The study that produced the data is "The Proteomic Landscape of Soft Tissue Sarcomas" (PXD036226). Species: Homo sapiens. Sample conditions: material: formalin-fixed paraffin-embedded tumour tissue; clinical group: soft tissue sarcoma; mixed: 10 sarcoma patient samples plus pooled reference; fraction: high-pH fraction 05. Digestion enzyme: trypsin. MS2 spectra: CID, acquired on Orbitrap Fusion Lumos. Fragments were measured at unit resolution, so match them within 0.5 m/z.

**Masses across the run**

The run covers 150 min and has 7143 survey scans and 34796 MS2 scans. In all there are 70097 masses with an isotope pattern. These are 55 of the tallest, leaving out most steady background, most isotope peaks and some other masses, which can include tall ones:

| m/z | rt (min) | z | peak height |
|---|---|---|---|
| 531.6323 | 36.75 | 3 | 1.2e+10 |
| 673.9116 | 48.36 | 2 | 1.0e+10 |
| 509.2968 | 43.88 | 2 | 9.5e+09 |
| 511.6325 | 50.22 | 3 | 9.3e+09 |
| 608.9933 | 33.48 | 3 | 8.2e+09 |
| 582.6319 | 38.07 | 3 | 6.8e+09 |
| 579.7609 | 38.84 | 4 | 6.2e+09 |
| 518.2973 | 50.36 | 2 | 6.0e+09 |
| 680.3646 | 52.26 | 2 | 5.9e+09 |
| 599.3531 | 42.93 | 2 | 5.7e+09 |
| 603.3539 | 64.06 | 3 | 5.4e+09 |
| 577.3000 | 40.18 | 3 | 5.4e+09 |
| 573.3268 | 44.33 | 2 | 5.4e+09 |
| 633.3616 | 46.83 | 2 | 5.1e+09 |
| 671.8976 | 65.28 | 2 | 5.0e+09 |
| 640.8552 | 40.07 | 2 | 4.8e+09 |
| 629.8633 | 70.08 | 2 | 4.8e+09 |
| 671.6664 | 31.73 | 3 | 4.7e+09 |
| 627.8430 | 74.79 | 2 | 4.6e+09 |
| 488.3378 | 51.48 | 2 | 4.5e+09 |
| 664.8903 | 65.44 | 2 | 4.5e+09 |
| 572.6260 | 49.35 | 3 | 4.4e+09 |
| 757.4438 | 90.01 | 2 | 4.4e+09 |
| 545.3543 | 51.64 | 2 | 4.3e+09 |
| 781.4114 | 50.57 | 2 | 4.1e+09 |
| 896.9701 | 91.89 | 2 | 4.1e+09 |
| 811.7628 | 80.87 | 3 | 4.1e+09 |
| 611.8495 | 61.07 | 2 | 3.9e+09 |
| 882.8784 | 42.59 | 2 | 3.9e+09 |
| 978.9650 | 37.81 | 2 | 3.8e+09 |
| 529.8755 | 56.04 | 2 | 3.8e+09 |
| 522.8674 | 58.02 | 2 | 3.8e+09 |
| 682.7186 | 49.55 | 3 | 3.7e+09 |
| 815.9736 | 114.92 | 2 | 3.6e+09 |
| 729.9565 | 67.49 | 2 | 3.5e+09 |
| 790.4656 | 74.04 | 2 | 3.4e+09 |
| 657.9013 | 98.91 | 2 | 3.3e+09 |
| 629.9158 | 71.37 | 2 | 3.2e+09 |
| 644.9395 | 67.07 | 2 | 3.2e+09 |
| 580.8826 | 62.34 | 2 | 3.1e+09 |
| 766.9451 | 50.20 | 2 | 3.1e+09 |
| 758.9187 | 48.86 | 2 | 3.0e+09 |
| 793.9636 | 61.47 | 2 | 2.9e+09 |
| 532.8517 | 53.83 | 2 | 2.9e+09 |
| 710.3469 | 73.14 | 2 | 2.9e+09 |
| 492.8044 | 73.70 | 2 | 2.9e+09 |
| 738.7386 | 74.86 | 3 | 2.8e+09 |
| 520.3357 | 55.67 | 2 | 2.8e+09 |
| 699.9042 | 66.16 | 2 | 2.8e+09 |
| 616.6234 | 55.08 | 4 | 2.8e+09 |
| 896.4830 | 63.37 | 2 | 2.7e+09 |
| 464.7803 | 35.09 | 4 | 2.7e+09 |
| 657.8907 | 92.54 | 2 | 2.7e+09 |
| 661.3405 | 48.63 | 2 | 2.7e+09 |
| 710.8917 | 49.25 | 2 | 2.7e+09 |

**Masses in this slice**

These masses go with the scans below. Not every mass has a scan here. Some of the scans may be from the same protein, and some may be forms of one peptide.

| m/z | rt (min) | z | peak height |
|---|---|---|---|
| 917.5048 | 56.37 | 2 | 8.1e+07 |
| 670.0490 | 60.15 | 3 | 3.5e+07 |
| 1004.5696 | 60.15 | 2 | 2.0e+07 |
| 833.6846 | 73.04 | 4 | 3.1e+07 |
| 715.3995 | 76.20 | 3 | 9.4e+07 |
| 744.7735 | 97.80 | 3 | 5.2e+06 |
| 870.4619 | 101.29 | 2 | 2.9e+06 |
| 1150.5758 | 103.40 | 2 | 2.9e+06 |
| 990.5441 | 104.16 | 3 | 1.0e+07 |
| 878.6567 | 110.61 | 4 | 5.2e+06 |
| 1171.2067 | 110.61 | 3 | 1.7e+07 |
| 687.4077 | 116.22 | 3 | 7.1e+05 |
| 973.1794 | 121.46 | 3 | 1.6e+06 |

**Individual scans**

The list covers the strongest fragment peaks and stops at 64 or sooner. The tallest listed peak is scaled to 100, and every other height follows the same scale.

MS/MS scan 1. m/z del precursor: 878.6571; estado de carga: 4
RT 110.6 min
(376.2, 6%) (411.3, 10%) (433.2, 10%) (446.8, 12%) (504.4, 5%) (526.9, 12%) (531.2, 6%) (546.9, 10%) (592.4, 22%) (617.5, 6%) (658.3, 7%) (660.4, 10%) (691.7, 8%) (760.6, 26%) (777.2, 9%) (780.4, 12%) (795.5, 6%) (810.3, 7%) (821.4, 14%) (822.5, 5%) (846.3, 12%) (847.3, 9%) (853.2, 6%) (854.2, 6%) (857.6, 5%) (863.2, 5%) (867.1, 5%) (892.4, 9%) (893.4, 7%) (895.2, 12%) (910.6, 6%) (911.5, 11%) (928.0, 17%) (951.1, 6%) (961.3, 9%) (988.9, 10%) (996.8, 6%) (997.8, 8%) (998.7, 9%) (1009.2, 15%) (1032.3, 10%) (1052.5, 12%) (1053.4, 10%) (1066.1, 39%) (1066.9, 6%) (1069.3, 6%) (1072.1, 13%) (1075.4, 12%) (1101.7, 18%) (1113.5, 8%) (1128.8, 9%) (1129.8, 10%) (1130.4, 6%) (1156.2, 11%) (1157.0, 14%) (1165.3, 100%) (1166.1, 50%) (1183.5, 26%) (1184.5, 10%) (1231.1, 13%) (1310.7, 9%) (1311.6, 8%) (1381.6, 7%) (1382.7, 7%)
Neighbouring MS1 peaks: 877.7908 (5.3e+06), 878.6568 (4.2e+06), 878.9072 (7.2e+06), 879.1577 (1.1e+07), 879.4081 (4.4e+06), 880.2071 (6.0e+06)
Possible peptides:
* (+229.16)-QWNYAC(+57.02)MPTPQSLGEPTEC(+57.02)WWEEINR | probable
Source protein: Dermatopontin (DPT, Q07507)
Interpreted peaks: 411.3: b4(2+), 446.8: b5(2+), 526.9: b6(2+), 531.2: y4, 592.4: b7(2+), 658.3: b3, 660.4: y5, 821.4: b4, 822.5: b4 13C, 846.3: y6, 853.2: y13(2+), 892.4: b5, 1032.3: y7, 1052.5: b6, 1053.4: b6 13C, 1066.1: y17(2+), 1156.2: y19-H2O(2+), 1165.3: y19(2+), 1183.5: b7, 1184.5: b7 13C, 1310.7: y21(2+), 1381.6: b9, 1382.7: b9 13C

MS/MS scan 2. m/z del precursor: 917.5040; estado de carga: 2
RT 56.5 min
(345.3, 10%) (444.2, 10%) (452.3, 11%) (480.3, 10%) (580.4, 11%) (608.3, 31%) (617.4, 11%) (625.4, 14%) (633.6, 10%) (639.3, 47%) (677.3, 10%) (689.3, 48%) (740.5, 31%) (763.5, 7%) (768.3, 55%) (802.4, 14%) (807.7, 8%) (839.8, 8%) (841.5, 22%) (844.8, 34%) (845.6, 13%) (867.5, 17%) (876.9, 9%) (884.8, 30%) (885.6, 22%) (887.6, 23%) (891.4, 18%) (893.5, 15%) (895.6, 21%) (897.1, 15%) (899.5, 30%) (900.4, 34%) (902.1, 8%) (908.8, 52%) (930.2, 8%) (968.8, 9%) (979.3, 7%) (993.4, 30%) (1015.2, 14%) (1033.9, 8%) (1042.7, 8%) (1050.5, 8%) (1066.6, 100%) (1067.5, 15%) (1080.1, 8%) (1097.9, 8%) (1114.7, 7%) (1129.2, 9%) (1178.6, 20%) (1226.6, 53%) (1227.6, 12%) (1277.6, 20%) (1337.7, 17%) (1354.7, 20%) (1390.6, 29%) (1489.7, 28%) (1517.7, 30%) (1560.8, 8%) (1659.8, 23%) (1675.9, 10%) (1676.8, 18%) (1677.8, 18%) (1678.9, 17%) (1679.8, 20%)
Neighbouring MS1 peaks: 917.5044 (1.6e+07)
Possible peptides:
* (+229.16)-SYQC(+57.02)PQGQVIVAVR | secure
Source protein: Dermatopontin (DPT, Q07507)
Interpreted peaks: 345.3: y3, 444.2: y4, 452.3: a2, 480.3: b2, 580.4: a3, 608.3: b3, 768.3: b4, 841.5: y8, 908.8: precursor-H2O(2+), 993.4: b6, 1050.5: b7, 1066.6: y10, 1067.5: y10 13C, 1178.6: b8, 1226.6: y11, 1227.6: y11 13C, 1277.6: b9, 1337.7: y12-NH3, 1354.7: y12, 1390.6: b10, 1489.7: b11, 1517.7: y13, 1560.8: b12, 1659.8: b13

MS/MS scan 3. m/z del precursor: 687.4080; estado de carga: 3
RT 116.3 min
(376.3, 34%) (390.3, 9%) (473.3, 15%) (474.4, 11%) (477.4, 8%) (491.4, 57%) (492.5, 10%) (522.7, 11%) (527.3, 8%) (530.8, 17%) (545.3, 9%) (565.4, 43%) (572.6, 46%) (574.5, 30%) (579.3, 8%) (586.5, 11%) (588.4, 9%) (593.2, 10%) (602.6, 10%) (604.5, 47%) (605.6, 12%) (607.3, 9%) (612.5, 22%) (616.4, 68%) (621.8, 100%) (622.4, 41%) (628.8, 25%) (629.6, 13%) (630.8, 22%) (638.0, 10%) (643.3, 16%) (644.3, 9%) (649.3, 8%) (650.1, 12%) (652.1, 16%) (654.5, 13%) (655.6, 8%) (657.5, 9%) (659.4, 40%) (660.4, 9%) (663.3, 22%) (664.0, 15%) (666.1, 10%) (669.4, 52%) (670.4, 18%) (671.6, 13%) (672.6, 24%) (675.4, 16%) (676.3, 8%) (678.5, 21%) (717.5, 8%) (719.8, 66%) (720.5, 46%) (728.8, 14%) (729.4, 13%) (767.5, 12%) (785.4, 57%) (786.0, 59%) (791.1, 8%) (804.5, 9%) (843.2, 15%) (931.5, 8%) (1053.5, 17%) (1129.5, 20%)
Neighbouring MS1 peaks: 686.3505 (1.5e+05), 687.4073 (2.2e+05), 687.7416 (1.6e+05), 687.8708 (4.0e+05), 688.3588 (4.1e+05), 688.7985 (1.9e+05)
Possible peptides:
* (+229.16)-SDQ(+0.98)VN(+0.98)GVLVLSLLDK(+229.16) | probable
Source protein: Caveolae-associated protein 1 (CAVIN1, Q6NZI2)
Interpreted peaks: 376.3: y1, 473.3: y2-H2O, 491.4: y2, 492.5: y2 13C, 565.4: y8(2+), 572.6: b9(2+), 586.5: y3-H2O, 604.5: y3, 605.6: y3 13C, 628.8: b10(2+), 643.3: b4-NH3 or y10(2+), 672.6: b11(2+), 717.5: y4, 785.4: b13(2+), 804.5: y5, 843.2: b14(2+), 931.5: b7

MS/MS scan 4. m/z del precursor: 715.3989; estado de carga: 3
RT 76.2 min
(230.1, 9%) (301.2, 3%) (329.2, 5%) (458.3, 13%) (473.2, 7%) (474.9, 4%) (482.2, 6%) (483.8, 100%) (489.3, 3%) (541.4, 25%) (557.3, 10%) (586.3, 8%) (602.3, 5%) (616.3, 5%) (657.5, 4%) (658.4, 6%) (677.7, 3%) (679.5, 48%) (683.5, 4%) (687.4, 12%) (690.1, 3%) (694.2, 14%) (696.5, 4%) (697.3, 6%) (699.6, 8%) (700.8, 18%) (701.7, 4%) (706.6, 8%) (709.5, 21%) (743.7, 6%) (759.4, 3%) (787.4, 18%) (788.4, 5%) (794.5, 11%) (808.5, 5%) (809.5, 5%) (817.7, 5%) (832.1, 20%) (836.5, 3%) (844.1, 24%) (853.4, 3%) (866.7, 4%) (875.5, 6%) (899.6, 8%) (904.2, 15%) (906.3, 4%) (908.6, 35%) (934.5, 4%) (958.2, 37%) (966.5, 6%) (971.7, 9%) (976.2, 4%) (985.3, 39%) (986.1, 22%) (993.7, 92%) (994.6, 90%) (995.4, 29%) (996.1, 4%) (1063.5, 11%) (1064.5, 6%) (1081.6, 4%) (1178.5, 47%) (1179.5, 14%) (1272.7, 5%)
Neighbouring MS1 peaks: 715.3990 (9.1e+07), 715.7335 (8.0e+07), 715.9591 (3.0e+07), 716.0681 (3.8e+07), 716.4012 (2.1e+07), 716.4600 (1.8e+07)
Possible peptides: none found

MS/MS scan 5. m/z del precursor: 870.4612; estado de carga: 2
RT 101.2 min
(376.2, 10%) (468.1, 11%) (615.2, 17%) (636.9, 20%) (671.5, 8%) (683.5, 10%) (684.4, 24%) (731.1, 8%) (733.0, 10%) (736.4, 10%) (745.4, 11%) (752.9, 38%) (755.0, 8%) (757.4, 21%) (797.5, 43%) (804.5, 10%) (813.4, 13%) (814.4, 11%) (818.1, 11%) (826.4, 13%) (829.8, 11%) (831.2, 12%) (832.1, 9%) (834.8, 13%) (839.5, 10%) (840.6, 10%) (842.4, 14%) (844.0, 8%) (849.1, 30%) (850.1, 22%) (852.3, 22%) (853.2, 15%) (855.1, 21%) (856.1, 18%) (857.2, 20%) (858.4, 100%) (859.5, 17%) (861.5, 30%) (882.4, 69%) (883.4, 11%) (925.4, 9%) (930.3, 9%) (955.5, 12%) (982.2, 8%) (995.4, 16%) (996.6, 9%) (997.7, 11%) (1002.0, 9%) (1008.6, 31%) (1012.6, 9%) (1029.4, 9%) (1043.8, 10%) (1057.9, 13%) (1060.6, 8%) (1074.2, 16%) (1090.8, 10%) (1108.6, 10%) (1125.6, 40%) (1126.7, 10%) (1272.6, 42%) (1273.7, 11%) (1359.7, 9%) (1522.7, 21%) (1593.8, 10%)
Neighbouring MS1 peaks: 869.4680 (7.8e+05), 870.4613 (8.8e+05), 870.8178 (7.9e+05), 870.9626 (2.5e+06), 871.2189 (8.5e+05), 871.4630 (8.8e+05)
Possible peptides:
* (+229.16)-QVC(+57.02)QLPGLFSYAQ | secure
Source protein: Mitochondrial carrier homolog 2 (MTCH2, Q9Y6C9)
Interpreted peaks: 468.1: y4, 615.2: y5, 745.4: b4, 858.4: b5, 859.5: b5 13C, 861.5: precursor-H2O(2+), 882.4: y8, 883.4: y8 13C, 955.5: b6, 995.4: y9, 1012.6: b7, 1108.6: b8-NH3, 1125.6: b8, 1126.7: b8 13C, 1272.6: b9, 1273.7: b9 13C, 1359.7: b10, 1522.7: b11, 1593.8: b12

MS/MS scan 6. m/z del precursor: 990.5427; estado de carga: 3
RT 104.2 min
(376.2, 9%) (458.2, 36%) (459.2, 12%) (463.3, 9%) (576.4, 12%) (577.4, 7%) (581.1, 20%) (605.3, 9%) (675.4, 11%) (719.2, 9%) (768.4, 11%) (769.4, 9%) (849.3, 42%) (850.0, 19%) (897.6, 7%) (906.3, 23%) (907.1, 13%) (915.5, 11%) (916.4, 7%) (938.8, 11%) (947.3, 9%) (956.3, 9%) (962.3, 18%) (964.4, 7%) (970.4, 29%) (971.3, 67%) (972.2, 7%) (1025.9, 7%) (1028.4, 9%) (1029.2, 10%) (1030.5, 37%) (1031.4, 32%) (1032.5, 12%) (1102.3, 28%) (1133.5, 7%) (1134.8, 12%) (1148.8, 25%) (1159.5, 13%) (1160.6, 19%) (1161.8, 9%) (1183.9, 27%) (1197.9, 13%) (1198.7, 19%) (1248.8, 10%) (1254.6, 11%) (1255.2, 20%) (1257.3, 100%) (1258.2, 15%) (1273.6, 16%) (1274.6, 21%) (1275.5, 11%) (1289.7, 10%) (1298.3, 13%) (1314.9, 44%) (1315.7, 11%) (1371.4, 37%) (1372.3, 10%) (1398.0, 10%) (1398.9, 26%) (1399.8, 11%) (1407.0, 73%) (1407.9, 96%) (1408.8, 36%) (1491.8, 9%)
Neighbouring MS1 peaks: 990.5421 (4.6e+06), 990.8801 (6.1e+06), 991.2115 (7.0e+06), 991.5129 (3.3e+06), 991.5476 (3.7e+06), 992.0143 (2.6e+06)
Possible peptides: no reliable match

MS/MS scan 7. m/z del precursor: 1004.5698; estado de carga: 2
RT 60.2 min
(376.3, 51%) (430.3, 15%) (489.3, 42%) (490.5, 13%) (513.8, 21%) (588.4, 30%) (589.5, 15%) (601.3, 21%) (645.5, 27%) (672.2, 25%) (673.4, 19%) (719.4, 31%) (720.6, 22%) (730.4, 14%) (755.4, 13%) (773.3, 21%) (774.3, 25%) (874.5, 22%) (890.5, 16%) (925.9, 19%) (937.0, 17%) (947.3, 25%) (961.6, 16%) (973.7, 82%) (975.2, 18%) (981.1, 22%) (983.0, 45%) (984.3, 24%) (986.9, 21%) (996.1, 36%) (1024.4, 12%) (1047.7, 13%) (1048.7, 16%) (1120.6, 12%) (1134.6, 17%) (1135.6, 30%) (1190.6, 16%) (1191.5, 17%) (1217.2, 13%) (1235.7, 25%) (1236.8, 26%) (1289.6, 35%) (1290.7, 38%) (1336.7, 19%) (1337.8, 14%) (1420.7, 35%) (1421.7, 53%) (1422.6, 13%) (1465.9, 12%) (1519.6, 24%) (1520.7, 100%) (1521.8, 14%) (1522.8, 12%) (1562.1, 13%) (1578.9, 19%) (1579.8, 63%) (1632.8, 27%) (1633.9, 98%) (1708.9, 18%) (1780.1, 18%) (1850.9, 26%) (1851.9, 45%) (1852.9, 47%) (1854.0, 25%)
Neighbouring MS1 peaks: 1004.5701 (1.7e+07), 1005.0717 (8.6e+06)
Possible peptides:
* (+229.16)-AEGGGATTSTQVMVIK(+229.16) | secure
Source protein: Methyl-CpG-binding protein 2 (MECP2, P51608)
Interpreted peaks: 376.3: y1, 430.3: b2, 489.3: y2, 490.5: y2 13C, 588.4: y3, 589.5: y3 13C, 601.3: b5, 672.2: b6, 719.4: y4, 755.4: b7-H2O, 773.3: b7, 874.5: b8, 1047.7: y7, 1134.6: y8, 1190.6: b11, 1235.7: y9, 1289.6: b12, 1336.7: y10, 1337.8: y10 13C, 1420.7: b13, 1519.6: b14, 1578.9: y14, 1632.8: b15

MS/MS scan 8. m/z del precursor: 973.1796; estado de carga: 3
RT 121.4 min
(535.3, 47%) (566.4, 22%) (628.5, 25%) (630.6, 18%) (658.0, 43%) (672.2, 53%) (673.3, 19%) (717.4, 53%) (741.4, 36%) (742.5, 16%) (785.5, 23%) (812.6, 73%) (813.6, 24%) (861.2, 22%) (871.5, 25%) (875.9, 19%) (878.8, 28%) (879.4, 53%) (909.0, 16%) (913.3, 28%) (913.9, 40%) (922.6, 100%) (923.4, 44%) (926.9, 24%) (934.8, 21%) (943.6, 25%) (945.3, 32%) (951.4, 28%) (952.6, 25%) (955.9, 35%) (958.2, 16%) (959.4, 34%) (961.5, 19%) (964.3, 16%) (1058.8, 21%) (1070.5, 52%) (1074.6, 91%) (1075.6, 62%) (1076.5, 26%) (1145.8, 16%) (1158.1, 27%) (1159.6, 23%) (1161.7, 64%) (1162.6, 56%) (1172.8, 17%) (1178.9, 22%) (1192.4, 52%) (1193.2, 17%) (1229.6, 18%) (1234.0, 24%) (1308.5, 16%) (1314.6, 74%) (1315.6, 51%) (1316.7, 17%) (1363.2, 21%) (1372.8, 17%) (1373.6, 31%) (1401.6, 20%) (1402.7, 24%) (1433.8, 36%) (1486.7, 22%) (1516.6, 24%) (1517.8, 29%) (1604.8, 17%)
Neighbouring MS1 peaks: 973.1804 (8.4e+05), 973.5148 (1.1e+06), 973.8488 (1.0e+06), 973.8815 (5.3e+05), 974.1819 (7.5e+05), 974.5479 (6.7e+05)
Possible peptides:
* (+229.16)-TLALLAFDSPEESPFGDLLHTMQR | secure
Source protein: Glucose-induced degradation protein 8 homolog (GID8, Q9NWU2)
Interpreted peaks: 535.3: y4, 628.5: b4, 658.0: y11(2+), 672.2: y5, 673.3: y5 13C, 741.4: b5, 742.5: b5 13C, 785.5: y6, 812.6: b6, 813.6: b6 13C, 878.8: y15(2+), 922.6: y16(2+), 1070.5: y9, 1074.6: b8, 1075.6: b8 13C, 1145.8: y20(2+), 1161.7: b9, 1162.6: b9 13C, 1192.4: b20(2+), 1308.5: b22(2+), 1314.6: y11, 1315.6: y11 13C, 1363.2: b23-H2O(2+), 1401.6: y12

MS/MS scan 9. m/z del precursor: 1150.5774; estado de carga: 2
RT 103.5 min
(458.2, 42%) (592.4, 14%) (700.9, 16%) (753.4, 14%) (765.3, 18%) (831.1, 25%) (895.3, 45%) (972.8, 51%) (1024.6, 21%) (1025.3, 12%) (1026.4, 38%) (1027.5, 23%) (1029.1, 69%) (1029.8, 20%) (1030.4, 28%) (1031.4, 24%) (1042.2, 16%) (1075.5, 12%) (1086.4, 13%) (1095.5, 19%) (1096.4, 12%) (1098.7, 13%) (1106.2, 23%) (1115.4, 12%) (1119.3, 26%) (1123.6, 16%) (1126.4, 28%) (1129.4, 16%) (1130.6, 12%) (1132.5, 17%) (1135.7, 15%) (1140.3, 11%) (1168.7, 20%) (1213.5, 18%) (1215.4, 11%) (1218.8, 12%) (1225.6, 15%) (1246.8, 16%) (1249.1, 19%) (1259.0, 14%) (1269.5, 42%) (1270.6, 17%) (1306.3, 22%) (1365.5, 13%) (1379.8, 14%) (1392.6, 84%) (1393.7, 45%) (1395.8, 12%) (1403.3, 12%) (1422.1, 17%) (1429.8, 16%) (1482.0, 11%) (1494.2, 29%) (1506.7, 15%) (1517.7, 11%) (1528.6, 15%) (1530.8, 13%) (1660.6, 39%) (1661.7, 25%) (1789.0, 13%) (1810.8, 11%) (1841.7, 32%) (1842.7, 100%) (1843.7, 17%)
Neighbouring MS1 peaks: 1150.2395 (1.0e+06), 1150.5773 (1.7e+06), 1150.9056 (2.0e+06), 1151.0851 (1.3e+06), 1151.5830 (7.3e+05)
Possible peptides: unidentified

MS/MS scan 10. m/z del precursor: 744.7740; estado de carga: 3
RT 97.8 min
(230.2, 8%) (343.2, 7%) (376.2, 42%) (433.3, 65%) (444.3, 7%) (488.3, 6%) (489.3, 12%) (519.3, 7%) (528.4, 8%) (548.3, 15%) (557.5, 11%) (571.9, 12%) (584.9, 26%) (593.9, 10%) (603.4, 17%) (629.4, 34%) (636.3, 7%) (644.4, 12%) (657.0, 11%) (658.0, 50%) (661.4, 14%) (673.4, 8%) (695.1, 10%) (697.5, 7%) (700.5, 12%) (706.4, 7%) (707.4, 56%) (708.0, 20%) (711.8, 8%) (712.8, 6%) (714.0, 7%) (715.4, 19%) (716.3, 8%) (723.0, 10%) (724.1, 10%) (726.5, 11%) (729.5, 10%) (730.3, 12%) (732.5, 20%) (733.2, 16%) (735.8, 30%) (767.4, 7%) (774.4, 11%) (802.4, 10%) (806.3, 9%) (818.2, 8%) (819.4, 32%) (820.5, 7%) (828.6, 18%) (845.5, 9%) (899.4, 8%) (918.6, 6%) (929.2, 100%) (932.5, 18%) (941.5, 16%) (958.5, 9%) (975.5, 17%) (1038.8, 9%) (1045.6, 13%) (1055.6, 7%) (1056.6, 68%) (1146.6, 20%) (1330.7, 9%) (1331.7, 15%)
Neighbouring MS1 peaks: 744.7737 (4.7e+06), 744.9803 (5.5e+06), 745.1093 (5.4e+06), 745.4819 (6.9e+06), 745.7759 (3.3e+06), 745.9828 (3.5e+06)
Possible peptides:
* (+229.16)-TVLDLQSSLAGVSENLK(+229.16) | secure
Source protein: EMILIN-2 (EMILIN2, Q9BXX0)
Interpreted peaks: 376.2: y1, 488.3: y7(2+), 489.3: y2, 528.4: b8-H2O(2+), 584.9: b9-H2O(2+), 593.9: b9(2+), 603.4: y3, 629.4: b10(2+), 658.0: b11(2+), 707.4: b12(2+), 715.4: y4-NH3, 716.3: y4-NH3 13C, 732.5: y4, 802.4: y5-NH3, 819.4: y5, 820.5: y5 13C, 845.5: y14(2+), 899.4: b6, 918.6: y6, 929.2: b16(2+), 958.5: y7-NH3 or a7, 975.5: y7, 1055.6: b8-H2O

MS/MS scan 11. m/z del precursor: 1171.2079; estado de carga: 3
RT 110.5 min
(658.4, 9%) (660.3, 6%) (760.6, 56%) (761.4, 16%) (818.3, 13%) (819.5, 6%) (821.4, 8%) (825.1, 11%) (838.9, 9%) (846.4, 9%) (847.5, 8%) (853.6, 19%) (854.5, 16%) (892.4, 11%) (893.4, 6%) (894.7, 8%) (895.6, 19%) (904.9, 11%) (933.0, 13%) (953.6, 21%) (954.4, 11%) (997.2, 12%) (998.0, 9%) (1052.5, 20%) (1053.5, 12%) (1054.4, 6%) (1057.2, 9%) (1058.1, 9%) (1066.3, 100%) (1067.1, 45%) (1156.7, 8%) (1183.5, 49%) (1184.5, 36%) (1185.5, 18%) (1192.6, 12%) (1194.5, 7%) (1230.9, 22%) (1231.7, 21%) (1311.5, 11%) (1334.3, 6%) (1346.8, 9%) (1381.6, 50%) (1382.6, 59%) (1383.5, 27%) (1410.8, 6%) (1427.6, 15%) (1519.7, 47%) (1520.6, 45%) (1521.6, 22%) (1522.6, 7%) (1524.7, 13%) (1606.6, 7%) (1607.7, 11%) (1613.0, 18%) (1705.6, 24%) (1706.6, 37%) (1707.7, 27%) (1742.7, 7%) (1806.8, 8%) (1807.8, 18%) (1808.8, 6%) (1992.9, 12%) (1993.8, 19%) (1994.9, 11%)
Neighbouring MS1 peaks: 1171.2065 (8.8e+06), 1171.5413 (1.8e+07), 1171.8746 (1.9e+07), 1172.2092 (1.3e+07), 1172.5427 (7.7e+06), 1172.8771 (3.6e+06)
The same neutral mass as scan 1, in a different charge state and at about the same time. The peaks in common include scan 1's b5, b6, b7, b9, y5, y6, y13(2+) and y17(2+).
Possible peptides:
* (+229.16)-QWNYAC(+57.02)MPTPQSLGEPTEC(+57.02)WWEEINR | secure
Source protein: Dermatopontin (DPT, Q07507)
Interpreted peaks: 658.4: b3, 660.3: y5, 760.6: y11(2+), 821.4: b4, 825.1: y12(2+), 846.4: y6, 853.6: y13(2+), 892.4: b5, 893.4: b5 13C, 953.6: y15(2+), 997.2: b15(2+), 1052.5: b6, 1053.5: b6 13C, 1066.3: y17(2+), 1183.5: b7, 1184.5: b7 13C, 1192.6: y8, 1230.9: y20(2+), 1381.6: b9, 1427.6: y23(2+), 1519.7: y11, 1520.6: y11 13C, 1606.6: b11, 1705.6: y13, 1806.8: b13, 1992.9: b15

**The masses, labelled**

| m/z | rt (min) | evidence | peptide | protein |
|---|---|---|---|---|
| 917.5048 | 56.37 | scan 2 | (+229.16)-SYQC(+57.02)PQGQVIVAVR | DPT |
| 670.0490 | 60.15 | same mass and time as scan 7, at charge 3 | (+229.16)-AEGGGATTSTQVMVIK(+229.16) | MECP2 |
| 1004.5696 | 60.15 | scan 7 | (+229.16)-AEGGGATTSTQVMVIK(+229.16) | MECP2 |
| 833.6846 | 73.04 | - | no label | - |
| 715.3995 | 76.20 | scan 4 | no label | - |
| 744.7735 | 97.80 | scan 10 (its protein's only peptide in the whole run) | (+229.16)-TVLDLQSSLAGVSENLK(+229.16) | EMILIN2 (rests on one peptide) |
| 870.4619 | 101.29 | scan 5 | (+229.16)-QVC(+57.02)QLPGLFSYAQ | MTCH2 |
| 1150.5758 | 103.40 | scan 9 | no label | - |
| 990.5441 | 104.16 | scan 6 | no label | - |
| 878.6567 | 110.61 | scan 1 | (+229.16)-QWNYAC(+57.02)MPTPQSLGEPTEC(+57.02)WWEEINR | DPT |
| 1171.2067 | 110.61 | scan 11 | (+229.16)-QWNYAC(+57.02)MPTPQSLGEPTEC(+57.02)WWEEINR | DPT |
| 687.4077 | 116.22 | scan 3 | (+229.16)-SDQ(+0.98)VN(+0.98)GVLVLSLLDK(+229.16) | CAVIN1 |
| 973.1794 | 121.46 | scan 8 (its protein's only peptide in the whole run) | (+229.16)-TLALLAFDSPEESPFGDLLHTMQR | GID8 (rests on one peptide) |

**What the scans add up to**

- Scans 1, 2 and 11: 2 peptides of Dermatopontin (DPT, Q07507). These scans cover residues 47-60 and 72-97 of its 201 residues.